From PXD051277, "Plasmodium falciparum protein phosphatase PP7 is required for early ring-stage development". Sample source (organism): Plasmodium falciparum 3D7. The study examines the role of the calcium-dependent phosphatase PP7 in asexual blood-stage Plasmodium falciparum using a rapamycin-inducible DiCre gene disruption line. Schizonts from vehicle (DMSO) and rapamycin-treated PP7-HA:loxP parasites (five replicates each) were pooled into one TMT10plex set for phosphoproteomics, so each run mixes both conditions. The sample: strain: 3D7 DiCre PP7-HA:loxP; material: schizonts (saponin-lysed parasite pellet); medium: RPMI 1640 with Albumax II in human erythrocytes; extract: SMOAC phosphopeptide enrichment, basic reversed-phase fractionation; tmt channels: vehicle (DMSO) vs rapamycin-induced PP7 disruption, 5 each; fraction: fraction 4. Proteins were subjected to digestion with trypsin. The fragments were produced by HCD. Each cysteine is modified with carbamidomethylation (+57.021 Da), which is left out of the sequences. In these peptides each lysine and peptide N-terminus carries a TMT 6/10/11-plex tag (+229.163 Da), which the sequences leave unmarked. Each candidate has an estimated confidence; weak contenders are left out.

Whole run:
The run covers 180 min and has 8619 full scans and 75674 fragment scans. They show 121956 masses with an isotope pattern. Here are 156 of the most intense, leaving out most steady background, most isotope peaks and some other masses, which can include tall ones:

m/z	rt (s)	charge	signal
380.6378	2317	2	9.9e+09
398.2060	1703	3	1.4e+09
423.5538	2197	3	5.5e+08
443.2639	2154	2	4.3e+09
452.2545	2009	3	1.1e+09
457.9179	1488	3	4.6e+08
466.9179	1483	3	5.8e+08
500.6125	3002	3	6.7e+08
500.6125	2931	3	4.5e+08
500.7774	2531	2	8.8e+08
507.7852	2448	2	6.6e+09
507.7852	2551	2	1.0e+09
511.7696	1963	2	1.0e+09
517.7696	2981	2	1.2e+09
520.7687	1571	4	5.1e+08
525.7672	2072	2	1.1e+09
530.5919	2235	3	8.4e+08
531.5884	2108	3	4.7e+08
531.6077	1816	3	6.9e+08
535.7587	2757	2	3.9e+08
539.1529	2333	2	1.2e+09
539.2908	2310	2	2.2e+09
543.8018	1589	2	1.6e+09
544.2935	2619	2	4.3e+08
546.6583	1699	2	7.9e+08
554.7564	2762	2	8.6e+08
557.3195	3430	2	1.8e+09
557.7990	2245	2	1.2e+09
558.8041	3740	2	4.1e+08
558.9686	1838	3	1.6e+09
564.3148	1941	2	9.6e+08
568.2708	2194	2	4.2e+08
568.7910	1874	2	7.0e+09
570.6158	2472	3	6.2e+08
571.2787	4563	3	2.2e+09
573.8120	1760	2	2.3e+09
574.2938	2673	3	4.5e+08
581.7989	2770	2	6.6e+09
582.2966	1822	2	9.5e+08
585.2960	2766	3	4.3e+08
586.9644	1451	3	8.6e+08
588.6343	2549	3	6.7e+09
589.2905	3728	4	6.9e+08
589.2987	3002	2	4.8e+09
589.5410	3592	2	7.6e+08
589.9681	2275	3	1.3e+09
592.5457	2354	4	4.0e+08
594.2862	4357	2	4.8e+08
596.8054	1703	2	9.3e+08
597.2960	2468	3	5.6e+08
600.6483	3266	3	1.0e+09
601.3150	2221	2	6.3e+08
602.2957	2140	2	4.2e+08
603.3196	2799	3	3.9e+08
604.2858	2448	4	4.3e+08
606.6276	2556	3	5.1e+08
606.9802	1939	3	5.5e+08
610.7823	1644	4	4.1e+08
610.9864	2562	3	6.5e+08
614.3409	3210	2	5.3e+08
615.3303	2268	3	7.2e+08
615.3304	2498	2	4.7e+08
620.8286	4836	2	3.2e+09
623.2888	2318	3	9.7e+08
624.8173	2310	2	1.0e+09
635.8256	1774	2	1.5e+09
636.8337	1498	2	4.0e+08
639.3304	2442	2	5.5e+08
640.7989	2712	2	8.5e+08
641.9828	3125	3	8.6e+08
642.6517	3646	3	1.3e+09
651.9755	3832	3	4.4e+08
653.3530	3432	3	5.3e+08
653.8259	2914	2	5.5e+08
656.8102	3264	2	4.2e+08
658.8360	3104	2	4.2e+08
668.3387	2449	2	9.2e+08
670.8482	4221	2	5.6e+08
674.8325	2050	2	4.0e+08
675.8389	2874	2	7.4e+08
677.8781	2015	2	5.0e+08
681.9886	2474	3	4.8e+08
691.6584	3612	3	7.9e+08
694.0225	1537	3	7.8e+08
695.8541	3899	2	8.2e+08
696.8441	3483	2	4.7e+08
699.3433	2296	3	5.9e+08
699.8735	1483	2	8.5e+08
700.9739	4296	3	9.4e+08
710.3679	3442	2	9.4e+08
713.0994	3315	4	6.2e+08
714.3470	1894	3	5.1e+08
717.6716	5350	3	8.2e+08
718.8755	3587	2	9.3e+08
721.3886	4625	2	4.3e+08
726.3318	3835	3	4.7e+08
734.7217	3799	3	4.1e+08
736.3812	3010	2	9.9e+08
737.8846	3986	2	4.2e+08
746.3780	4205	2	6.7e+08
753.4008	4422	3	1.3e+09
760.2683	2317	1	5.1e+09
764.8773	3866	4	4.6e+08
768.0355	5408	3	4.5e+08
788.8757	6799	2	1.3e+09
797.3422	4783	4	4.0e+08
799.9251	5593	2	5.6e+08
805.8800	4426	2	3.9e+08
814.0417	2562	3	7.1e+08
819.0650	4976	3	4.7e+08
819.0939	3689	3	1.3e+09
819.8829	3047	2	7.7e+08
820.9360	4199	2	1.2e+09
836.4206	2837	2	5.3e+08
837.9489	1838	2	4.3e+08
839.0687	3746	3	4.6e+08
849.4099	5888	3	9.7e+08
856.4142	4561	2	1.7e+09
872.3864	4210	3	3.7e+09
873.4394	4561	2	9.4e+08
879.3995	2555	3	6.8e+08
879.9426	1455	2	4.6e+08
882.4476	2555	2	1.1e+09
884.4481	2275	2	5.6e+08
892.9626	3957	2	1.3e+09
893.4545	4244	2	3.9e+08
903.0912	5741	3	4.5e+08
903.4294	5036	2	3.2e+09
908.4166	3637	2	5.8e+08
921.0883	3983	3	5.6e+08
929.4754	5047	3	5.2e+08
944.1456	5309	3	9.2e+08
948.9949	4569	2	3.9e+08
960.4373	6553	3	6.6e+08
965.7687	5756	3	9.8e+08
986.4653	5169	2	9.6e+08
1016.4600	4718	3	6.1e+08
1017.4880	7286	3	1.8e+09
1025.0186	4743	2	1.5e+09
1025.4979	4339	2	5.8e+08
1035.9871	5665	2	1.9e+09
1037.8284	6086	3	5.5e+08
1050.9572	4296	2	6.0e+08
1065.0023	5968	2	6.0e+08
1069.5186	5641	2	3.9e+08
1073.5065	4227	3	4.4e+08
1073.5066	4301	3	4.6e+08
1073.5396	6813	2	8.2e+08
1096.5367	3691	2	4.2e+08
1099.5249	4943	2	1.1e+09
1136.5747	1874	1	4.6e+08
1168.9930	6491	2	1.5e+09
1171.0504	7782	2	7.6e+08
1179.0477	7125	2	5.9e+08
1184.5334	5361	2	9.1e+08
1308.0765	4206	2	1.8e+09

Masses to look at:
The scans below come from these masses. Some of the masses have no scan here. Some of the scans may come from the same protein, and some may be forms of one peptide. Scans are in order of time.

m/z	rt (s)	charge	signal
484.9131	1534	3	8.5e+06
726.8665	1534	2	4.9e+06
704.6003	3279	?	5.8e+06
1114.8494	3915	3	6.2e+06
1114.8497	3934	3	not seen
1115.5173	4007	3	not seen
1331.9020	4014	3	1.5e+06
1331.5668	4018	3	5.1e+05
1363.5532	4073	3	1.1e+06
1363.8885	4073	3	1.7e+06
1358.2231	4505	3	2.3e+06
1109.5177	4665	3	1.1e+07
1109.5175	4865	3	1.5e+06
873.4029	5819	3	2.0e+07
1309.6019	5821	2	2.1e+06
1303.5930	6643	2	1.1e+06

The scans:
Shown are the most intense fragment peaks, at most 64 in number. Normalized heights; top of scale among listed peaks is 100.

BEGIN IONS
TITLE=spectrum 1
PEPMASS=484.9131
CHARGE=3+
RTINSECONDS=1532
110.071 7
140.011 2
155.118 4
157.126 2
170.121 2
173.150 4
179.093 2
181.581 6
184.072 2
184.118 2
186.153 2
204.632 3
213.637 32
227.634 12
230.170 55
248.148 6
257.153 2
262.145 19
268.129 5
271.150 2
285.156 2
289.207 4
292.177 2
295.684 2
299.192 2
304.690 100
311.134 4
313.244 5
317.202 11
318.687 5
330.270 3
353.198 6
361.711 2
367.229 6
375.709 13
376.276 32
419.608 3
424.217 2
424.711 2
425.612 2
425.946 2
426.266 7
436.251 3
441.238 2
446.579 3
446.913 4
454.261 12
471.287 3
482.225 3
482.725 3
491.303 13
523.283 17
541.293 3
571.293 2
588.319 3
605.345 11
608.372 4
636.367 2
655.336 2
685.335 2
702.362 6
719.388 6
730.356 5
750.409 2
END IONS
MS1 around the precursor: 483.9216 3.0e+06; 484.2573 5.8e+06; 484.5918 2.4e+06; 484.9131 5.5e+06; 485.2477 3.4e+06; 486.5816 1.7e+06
Best hit: SHS(ph)LNNDK
Confidence: confident, 99%
Could also be: none
Identified fragments:
376.276: y1
491.303: y2
605.345: y3
719.388: y4
317.202: b1
454.261: b2
227.634: b2 2+
311.134: b3 2+
588.319: y3-NH3
702.362: y4-NH3
436.251: b2-H2O
523.283: b3-H3PO4
262.145: b3-H3PO4 2+
636.367: b4-H3PO4
318.687: b4-H3PO4 2+
750.409: b5-H3PO4
375.709: b5-H3PO4 2+
289.207: a1
426.266: a2
110.071: imm(H)
230.170: intact tag

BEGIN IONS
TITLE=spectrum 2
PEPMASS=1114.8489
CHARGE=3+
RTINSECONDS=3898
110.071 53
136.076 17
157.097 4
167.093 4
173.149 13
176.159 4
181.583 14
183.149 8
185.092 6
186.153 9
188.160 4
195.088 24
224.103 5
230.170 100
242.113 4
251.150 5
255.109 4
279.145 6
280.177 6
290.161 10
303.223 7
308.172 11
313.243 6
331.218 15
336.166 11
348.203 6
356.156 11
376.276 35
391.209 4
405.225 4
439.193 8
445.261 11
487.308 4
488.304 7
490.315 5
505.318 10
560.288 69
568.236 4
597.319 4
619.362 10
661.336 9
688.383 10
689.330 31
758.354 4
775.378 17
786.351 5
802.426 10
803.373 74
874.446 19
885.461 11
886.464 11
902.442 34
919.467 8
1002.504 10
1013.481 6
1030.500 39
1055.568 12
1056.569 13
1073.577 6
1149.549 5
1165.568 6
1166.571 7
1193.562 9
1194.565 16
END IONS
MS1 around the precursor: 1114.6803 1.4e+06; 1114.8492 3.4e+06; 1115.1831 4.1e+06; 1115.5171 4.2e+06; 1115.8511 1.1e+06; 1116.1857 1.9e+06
Best hit: TNDENVQYPSGNTEPIHGIM(ox)NS(ph)NEK
Confidence: fairly confident, 95%
Could also be: none
Identified fragments:
376.276: y1
505.318: y2
619.362: y3
331.218: b1
445.261: b2
560.288: b3
689.330: b4
803.373: b5
902.442: b6
1030.500: b7
1193.562: b8
487.308: y2-H2O
688.383: y4-H3PO4
802.426: y5-H3PO4
1013.481: b7-NH3
303.223: a1
661.336: a4
775.378: a5
874.446: a6
1002.504: a7
1165.568: a8
157.097: internal-PS-CO
167.093: internal-HG-CO
185.092: internal-PS
195.088: internal-HG
224.103: internal-PSG-H2O
242.113: internal-PSG
251.150: internal-IH
308.172: internal-IHG
348.203: internal-PIH
356.156: internal-PSGN
405.225: internal-PIHG
110.071: imm(H)
136.076: imm(Y)
230.170: intact tag
1166.571: a8 isotope

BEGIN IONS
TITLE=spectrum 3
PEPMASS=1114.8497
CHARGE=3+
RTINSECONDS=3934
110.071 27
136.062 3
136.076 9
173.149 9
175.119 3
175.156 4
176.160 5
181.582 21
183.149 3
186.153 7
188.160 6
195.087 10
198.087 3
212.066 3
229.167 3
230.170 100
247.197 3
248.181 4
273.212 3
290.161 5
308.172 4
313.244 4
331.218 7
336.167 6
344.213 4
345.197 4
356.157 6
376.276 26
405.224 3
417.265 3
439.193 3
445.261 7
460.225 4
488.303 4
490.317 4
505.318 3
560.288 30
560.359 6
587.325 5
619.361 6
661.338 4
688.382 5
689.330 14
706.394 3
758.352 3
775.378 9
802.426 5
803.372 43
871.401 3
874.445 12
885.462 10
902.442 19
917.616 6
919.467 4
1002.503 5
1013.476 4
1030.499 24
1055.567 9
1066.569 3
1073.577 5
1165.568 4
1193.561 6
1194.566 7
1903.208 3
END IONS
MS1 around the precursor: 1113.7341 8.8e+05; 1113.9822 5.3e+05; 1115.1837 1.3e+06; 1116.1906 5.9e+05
The same precursor as scan 2. The peaks in common include scan 2's b4, b5, b6, b7, b8, y1, y2 and y3.
Best hit: TNDENVQYPSGNTEPIHGIM(ox)NS(ph)NEK
Confidence: leaning, 75%
Could also be: TNDENVQYPS(ph)GNTEPIHGIM(ox)NSNEK - doubtful, 10%; TNDENVQYPSGNT(ph)EPIHGIM(ox)NSNEK - doubtful, 10%
The fragments leave the site open.
Identified fragments for the first candidate:
376.276: y1
505.318: y2
619.361: y3
331.218: b1
445.261: b2
560.288: b3
689.330: b4
803.372: b5
902.442: b6
1030.499: b7
1193.561: b8
688.382: y4-H3PO4
802.426: y5-H3PO4
1013.476: b7-NH3
417.265: a2
661.338: a4
775.378: a5
874.445: a6
1002.503: a7
1165.568: a8
195.087: internal-HG
308.172: internal-IHG
356.157: internal-PSGN
405.224: internal-PIHG
110.071: imm(H)
136.076: imm(Y)
230.170: intact tag
1194.566: b8 isotope

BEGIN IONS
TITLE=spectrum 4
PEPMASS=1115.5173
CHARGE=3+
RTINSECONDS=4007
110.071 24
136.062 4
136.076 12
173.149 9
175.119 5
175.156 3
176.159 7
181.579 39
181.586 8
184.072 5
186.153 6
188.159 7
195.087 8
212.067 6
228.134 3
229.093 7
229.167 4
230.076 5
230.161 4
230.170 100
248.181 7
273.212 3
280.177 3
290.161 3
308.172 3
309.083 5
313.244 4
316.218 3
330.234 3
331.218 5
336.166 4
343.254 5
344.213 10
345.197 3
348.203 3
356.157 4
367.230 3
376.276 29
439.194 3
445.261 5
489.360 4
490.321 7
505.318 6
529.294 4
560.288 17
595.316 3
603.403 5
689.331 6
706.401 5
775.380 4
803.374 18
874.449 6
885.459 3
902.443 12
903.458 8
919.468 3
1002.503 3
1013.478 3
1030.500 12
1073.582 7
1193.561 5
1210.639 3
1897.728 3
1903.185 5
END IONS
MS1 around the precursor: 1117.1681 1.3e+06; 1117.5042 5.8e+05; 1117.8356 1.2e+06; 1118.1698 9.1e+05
Best hit: TNDENVQYPS(ph)GNTEPIHGIM(ox)NSNEK as its M+2 isotope
Confidence: tentative, 40%
Could also be: TNDENVQYPSGNT(ph)EPIHGIM(ox)NSNEK as its M+2 isotope - doubtful, 35%; TNDENVQYPSGNTEPIHGIM(ox)NS(ph)NEK as its M+2 isotope - doubtful, 10%
The fragments leave the site open.
Identified fragments for the first candidate:
376.276: y1
505.318: y2
706.401: y4
331.218: b1
445.261: b2
560.288: b3
689.331: b4
803.374: b5
902.443: b6
1030.500: b7
1193.561: b8
1073.582: y8-CH4SO
1210.639: y9-CH4SO
1013.478: b7-NH3
775.380: a5
874.449: a6
1002.503: a7
308.172: internal-IHG
348.203: internal-PIH
110.071: imm(H)
136.076: imm(Y)
230.170: intact tag

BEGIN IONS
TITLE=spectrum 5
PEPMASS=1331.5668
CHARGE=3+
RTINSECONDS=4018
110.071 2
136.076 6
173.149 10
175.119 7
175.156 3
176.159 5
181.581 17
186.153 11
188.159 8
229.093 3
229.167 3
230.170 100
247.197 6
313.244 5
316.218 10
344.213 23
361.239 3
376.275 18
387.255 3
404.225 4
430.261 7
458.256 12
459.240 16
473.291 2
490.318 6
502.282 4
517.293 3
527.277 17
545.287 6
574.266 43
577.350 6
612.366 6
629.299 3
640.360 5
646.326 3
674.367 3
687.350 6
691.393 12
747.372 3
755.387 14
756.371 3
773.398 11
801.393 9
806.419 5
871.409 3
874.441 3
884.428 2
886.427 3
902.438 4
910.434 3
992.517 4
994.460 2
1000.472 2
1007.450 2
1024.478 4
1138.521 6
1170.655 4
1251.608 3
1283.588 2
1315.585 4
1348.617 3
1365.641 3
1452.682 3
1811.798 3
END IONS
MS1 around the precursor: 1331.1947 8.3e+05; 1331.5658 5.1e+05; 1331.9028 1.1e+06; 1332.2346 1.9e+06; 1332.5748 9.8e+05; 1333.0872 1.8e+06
Best hit: NDDINTYS(ph)SCKDDMNNSDDEESVDNSNK
Confidence: doubtful, 30%
Could also be: NDDINTY(ph)SSCKDDMNNSDDEESVDNSNK - doubtful, 20%; NDDINTYSSCKDDMNNS(ph)DDEESVDNSNK - doubtful, 20%; NDDINTYSS(ph)CKDDMNNSDDEESVDNSNK - doubtful, 15%
The fragments leave the site open.
Identified fragments for the first candidate:
376.275: y1
490.318: y2
577.350: y3
691.393: y4
806.419: y5
992.517: y7
1365.641: y10
344.213: b1
459.240: b2
574.266: b3
687.350: b4
801.393: b5
902.438: b6
473.291: y2-NH3
674.367: y4-NH3
884.428: b6-H2O
316.218: a1
773.398: a5
874.441: a6
136.076: imm(Y)
230.170: intact tag

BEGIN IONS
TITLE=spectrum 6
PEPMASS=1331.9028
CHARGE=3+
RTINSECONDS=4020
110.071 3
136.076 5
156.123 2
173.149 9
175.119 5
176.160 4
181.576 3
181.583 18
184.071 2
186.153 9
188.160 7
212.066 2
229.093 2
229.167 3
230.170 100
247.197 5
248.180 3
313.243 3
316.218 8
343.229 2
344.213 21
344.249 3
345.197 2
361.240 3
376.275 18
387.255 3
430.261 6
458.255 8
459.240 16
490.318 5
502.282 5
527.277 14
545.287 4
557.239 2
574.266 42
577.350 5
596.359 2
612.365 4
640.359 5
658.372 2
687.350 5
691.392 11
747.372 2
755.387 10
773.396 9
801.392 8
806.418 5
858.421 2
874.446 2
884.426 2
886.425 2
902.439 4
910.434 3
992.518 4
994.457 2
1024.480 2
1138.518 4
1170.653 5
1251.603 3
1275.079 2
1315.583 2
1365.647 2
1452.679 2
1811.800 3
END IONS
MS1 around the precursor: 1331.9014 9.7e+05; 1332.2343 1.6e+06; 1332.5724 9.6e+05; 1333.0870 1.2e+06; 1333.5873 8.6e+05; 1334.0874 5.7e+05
Best hit: NDDINTY(ph)SSCKDDMNNSDDEESVDNSNK as its M+1 isotope
Confidence: doubtful, 30%
Could also be: NDDINTYS(ph)SCKDDMNNSDDEESVDNSNK as its M+1 isotope - doubtful, 25%; NDDINTYSSCKDDMNNS(ph)DDEESVDNSNK as its M+1 isotope - doubtful, 20%; NDDINTYSS(ph)CKDDMNNSDDEESVDNSNK as its M+1 isotope - doubtful, 15%
The fragments leave the site open.
Identified fragments for the first candidate:
376.275: y1
490.318: y2
577.350: y3
691.392: y4
806.418: y5
992.518: y7
344.213: b1
459.240: b2
574.266: b3
687.350: b4
801.392: b5
902.439: b6
557.239: b3-NH3
884.426: b6-H2O
316.218: a1
773.396: a5
874.446: a6
136.076: imm(Y)
230.170: intact tag

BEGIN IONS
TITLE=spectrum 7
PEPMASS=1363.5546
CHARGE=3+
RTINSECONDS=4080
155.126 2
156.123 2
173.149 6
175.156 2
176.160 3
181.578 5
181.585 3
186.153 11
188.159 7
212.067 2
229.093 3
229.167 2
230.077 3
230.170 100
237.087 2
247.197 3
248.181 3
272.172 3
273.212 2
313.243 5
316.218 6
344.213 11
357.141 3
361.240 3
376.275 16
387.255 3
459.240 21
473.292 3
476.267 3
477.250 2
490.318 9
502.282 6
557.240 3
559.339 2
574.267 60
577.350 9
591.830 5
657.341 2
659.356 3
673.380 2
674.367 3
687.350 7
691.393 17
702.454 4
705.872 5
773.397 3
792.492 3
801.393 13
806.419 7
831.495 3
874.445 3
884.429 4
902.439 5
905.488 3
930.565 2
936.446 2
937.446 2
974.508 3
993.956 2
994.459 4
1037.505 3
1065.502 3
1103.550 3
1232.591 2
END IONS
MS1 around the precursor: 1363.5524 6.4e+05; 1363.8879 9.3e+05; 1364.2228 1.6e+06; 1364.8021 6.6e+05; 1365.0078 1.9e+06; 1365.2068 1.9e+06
Best hit: NDDINTYSSCKDDM(ox)NNS(ph)DDEES(ph)VDNSNK
Confidence: fairly confident, 95%
Could also be: none
Identified fragments:
376.275: y1
490.318: y2
577.350: y3
691.393: y4
806.419: y5
905.488: y6
344.213: b1
459.240: b2
574.267: b3
687.350: b4
801.393: b5
902.439: b6
1065.502: b7
936.446: b12 2+
993.956: b13 2+
473.292: y2-NH3
559.339: y3-H2O
673.380: y4-H2O
674.367: y4-NH3
974.508: y7-H3PO4
1103.550: y8-H3PO4
1232.591: y9-H3PO4
557.240: b3-NH3
884.429: b6-H2O
316.218: a1
659.356: a4
773.397: a5
874.445: a6
1037.505: a7
229.093: internal-NN
230.077: internal-DN
230.170: intact tag
994.459: b13 2+ isotope

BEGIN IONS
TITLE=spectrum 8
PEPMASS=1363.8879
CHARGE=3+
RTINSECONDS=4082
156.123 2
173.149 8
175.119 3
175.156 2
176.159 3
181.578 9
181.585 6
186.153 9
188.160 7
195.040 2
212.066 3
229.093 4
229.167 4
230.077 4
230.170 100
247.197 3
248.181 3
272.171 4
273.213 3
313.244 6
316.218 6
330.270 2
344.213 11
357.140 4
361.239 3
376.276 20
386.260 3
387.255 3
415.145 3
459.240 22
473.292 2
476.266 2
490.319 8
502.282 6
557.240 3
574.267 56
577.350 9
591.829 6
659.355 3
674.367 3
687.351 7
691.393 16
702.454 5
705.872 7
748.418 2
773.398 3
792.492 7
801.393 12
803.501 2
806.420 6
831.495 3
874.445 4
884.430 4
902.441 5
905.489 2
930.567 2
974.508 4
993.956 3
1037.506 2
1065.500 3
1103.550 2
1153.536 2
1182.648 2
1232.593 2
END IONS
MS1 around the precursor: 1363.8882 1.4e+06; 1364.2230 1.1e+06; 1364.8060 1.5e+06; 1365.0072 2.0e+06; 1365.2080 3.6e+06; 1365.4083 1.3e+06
Best hit: NDDINTYSSCKDDM(ox)NNS(ph)DDEES(ph)VDNSNK as its M+1 isotope
Confidence: leaning, 65%
Could also be: NDDINTYS(ph)SCKDDM(ox)NNSDDEES(ph)VDNSNK as its M+1 isotope - doubtful, 15%; NDDINTYSS(ph)CKDDM(ox)NNSDDEES(ph)VDNSNK as its M+1 isotope - doubtful, 10%
The fragments leave the site open.
Identified fragments for the first candidate:
376.276: y1
490.319: y2
577.350: y3
691.393: y4
806.420: y5
905.489: y6
344.213: b1
459.240: b2
574.267: b3
687.351: b4
801.393: b5
902.441: b6
1065.500: b7
993.956: b13 2+
473.292: y2-NH3
674.367: y4-NH3
974.508: y7-H3PO4
1103.550: y8-H3PO4
1232.593: y9-H3PO4
557.240: b3-NH3
884.430: b6-H2O
316.218: a1
659.355: a4
773.398: a5
874.445: a6
1037.506: a7
229.093: internal-NN
230.077: internal-DN
230.170: intact tag

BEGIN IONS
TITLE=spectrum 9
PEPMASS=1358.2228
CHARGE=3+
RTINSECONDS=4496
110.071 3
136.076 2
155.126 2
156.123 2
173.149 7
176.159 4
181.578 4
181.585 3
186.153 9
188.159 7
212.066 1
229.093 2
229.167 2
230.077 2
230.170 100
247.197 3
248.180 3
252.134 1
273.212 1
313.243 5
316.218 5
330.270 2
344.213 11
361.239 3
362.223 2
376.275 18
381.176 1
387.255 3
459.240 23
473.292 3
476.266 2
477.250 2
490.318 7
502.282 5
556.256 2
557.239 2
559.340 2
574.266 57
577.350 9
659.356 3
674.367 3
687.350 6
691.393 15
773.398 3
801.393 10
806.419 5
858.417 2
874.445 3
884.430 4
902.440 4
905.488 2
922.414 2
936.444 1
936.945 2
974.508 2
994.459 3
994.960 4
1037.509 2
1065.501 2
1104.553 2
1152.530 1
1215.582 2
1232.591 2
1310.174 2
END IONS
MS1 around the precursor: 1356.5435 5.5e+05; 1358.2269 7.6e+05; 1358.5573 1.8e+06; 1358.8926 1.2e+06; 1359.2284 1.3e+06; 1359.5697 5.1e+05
Against scan 7, this peptide measures about 16.00 Da lighter. The peaks in common include that scan's b7, b12 2+, y1, y2, y3, y4, y5 and y6.
Best hit: NDDINTYSSCKDDMNNS(ph)DDEES(ph)VDNSNK
Confidence: fairly confident, 85%
Could also be: NDDINTYSS(ph)CKDDMNNSDDEES(ph)VDNSNK - doubtful, 10%
The fragments leave the site open.
Identified fragments for the first candidate:
376.275: y1
490.318: y2
577.350: y3
691.393: y4
806.419: y5
905.488: y6
344.213: b1
459.240: b2
574.266: b3
687.350: b4
801.393: b5
902.440: b6
1065.501: b7
1152.530: b8
936.444: b12 2+
473.292: y2-NH3
559.340: y3-H2O
674.367: y4-NH3
974.508: y7-H3PO4
1232.591: y9-H3PO4
556.256: b3-H2O
557.239: b3-NH3
884.430: b6-H2O
316.218: a1
659.356: a4
773.398: a5
874.445: a6
1037.509: a7
229.093: internal-NN
230.077: internal-DN
136.076: imm(Y)
230.170: intact tag
936.945: b12 2+ isotope

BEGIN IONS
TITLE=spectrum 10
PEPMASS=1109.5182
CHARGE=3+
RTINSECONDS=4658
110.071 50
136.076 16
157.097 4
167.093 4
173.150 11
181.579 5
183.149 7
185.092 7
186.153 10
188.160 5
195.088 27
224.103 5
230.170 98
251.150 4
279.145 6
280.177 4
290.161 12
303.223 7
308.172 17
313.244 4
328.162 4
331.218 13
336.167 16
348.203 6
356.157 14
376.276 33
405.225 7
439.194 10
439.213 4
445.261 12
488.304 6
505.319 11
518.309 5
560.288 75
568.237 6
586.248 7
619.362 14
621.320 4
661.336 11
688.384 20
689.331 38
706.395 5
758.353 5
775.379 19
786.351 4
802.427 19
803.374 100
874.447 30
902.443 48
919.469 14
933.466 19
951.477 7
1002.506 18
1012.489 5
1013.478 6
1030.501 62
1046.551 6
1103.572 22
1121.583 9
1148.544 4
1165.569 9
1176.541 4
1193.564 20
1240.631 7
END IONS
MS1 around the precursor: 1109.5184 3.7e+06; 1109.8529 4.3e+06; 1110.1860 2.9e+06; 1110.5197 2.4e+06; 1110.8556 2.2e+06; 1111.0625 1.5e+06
Against scan 2, the neutral mass is about 15.99 Da lighter. The peaks in common include scan 2's b4, b5, b6, b7, b8, y1, y2 and y3.
Best hit: TNDENVQYPSGNTEPIHGIMNS(ph)NEK
Confidence: confident, 99%
Could also be: none
Identified fragments:
376.276: y1
505.319: y2
619.362: y3
331.218: b1
445.261: b2
560.288: b3
689.331: b4
803.374: b5
902.443: b6
1030.501: b7
1193.564: b8
688.384: y4-H3PO4
802.427: y5-H3PO4
933.466: y6-H3PO4
1046.551: y7-H3PO4
1103.572: y8-H3PO4
1240.631: y9-H3PO4
1012.489: b7-H2O
1013.478: b7-NH3
1176.541: b8-NH3
303.223: a1
661.336: a4
775.379: a5
874.447: a6
1002.506: a7
1165.569: a8
157.097: internal-PS-CO
167.093: internal-HG-CO
185.092: internal-PS
195.088: internal-HG
251.150: internal-IH
308.172: internal-IHG
348.203: internal-PIH
356.157: internal-PSGN
405.225: internal-PIHG
439.213: internal-HGIM
518.309: internal-PIHGI
586.248: internal-PSGNTE
110.071: imm(H)
136.076: imm(Y)
230.170: intact tag

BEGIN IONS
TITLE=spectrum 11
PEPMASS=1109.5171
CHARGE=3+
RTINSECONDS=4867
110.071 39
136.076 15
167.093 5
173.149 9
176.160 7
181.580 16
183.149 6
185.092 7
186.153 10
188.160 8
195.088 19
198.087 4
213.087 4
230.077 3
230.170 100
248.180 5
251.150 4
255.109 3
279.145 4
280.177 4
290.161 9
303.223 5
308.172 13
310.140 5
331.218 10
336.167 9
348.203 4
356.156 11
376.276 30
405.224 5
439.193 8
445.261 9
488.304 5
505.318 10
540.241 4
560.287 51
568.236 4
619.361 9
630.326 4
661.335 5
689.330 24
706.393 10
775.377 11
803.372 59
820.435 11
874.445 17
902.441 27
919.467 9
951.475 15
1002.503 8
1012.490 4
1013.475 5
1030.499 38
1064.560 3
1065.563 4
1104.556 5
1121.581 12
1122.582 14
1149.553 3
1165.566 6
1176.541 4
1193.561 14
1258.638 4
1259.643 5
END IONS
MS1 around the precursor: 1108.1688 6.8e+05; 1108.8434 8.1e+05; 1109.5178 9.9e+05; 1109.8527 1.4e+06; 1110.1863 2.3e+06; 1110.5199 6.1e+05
The same precursor as scan 10, but 3 min later. A modification may sit on another residue here, which would move the fragments between the two sites. Recurring here: that scan's b4, b5, b6, b7, b8, y1, y2 and y3.
Best hit: TNDENVQYPS(ph)GNTEPIHGIMNSNEK
Confidence: tentative, 55%
Could also be: TNDENVQYPSGNT(ph)EPIHGIMNSNEK - tentative, 40%
The fragments leave the site open.
Identified fragments for the first candidate:
376.276: y1
505.318: y2
619.361: y3
706.393: y4
820.435: y5
951.475: y6
1064.560: y7
1121.581: y8
1258.638: y9
331.218: b1
445.261: b2
560.287: b3
689.330: b4
803.372: b5
902.441: b6
1030.499: b7
1193.561: b8
1104.556: y8-NH3
1012.490: b7-H2O
1013.475: b7-NH3
1176.541: b8-NH3
303.223: a1
661.335: a4
775.377: a5
874.445: a6
1002.503: a7
1165.566: a8
167.093: internal-HG-CO
195.088: internal-HG
230.077: internal-ND
251.150: internal-IH
308.172: internal-IHG
348.203: internal-PIH
405.224: internal-PIHG
110.071: imm(H)
136.076: imm(Y)
230.170: intact tag
1065.563: y7 isotope
1122.582: y8 isotope
1259.643: y9 isotope

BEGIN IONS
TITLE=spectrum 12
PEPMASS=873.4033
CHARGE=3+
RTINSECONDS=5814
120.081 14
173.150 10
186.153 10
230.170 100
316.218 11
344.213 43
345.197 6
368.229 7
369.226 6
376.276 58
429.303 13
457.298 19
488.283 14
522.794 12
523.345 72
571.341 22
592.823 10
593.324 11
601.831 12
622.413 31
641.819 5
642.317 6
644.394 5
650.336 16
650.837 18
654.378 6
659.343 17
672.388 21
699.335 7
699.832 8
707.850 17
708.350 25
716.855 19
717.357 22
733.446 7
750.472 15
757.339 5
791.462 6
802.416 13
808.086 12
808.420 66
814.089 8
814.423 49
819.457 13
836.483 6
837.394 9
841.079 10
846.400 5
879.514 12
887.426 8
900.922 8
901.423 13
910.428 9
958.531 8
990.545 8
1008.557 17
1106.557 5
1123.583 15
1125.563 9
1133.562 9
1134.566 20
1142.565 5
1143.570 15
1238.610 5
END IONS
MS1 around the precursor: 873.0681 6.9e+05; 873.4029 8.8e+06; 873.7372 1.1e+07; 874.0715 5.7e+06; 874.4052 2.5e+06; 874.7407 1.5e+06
Best hit: NINTFRS(ph)GT(ph)DDEEQVFK
Confidence: confident, 99%
Could also be: none
Identified fragments:
376.276: y1
523.345: y2
622.413: y3
750.472: y4
879.514: y5
1008.557: y6
1123.583: y7
1238.610: y8
344.213: b1
457.298: b2
571.341: b3
672.388: b4
819.457: b5
488.283: b6 2+
1142.565: b7
733.446: y4-NH3
990.545: y6-H2O
1106.557: y7-NH3
654.378: b4-H2O
958.531: b6-NH3
522.794: b7-H3PO4 2+
316.218: a1
429.303: a2
644.394: a4
791.462: a5
120.081: imm(F)
230.170: intact tag

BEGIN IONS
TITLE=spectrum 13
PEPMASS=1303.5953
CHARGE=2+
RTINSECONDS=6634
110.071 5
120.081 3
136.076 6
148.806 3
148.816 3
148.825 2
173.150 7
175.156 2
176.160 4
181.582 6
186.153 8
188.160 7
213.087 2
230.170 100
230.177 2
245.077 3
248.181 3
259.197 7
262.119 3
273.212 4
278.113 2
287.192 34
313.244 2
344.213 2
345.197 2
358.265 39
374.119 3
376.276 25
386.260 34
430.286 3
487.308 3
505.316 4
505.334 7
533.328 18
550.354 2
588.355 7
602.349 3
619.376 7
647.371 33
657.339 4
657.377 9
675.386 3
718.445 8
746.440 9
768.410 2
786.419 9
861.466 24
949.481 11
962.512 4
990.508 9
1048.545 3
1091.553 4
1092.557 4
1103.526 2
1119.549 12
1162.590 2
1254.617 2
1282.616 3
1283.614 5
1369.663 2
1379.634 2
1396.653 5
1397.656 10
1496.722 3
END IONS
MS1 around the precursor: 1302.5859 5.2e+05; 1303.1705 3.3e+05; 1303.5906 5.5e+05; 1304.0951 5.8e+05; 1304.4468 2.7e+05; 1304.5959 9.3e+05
Best hit: GVFNVDEEYNVYES(ph)M(ox)EK
Confidence: tentative, 50%
Could also be: GVFNVDEEYNVY(ph)ESM(ox)EK - tentative, 45%
The fragments leave the site open.
Identified fragments for the first candidate:
376.276: y1
505.316: y2
287.192: b1
386.260: b2
533.328: b3
647.371: b4
746.440: b5
861.466: b6
990.508: b7
1119.549: b8
1282.616: b9
1396.653: b10
487.308: y2-H2O
588.355: y3-CH4SO
1379.634: b10-NH3
259.197: a1
358.265: a2
505.334: a3
619.376: a4
718.445: a5
962.512: a7
1091.553: a8
1254.617: a9
245.077: internal-DE
262.119: internal-FN
278.113: internal-YN
374.119: internal-DEE
120.081: imm(F)
136.076: imm(Y)
230.170: intact tag
1092.557: a8 isotope

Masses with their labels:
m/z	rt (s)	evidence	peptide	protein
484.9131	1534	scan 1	SHS(ph)LNNDK	K Homology domain-containing protein (A0A5K1K8U0)
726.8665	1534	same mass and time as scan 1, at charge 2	SHS(ph)LNNDK	K Homology domain-containing protein (A0A5K1K8U0)
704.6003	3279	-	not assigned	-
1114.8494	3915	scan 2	TNDENVQYPSGNTEPIHGIM(ox)NS(ph)NEK	K Homology domain-containing protein (A0A5K1K8U0)
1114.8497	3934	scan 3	TNDENVQYPSGNTEPIHGIM(ox)NS(ph)NEK (site uncertain)	K Homology domain-containing protein (A0A5K1K8U0)
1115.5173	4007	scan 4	TNDENVQYPS(ph)GNTEPIHGIM(ox)NSNEK as its M+2 isotope (site uncertain)	K Homology domain-containing protein (A0A5K1K8U0)
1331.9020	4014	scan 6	NDDINTY(ph)SSCKDDMNNSDDEESVDNSNK as its M+1 isotope (site uncertain)	K Homology domain-containing protein (A0A5K1K8U0)
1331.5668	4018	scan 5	NDDINTYS(ph)SCKDDMNNSDDEESVDNSNK (site uncertain)	K Homology domain-containing protein (A0A5K1K8U0)
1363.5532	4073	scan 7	NDDINTYSSCKDDM(ox)NNS(ph)DDEES(ph)VDNSNK	K Homology domain-containing protein (A0A5K1K8U0)
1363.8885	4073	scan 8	NDDINTYSSCKDDM(ox)NNS(ph)DDEES(ph)VDNSNK as its M+1 isotope (site uncertain)	K Homology domain-containing protein (A0A5K1K8U0)
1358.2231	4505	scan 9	NDDINTYSSCKDDMNNS(ph)DDEES(ph)VDNSNK (site uncertain)	K Homology domain-containing protein (A0A5K1K8U0)
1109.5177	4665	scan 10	TNDENVQYPSGNTEPIHGIMNS(ph)NEK	K Homology domain-containing protein (A0A5K1K8U0)
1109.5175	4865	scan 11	TNDENVQYPS(ph)GNTEPIHGIMNSNEK (site uncertain)	K Homology domain-containing protein (A0A5K1K8U0)
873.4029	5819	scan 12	NINTFRS(ph)GT(ph)DDEEQVFK	K Homology domain-containing protein (A0A5K1K8U0)
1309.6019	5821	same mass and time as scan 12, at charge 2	NINTFRS(ph)GT(ph)DDEEQVFK	K Homology domain-containing protein (A0A5K1K8U0)
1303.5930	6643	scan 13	GVFNVDEEYNVYES(ph)M(ox)EK (site uncertain)	K Homology domain-containing protein (A0A5K1K8U0)

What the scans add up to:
- Scans 1, 2, 3, 4, 5, 6, 7, 8, 9, 10, 11, 12 and 13: 5 peptides of K Homology domain-containing protein (PF3D7_1359600, A0A5K1K8U0). These scans cover residues 1372-1388, 1477-1484, 1561-1602 and 1789-1816 of its 2025 residues.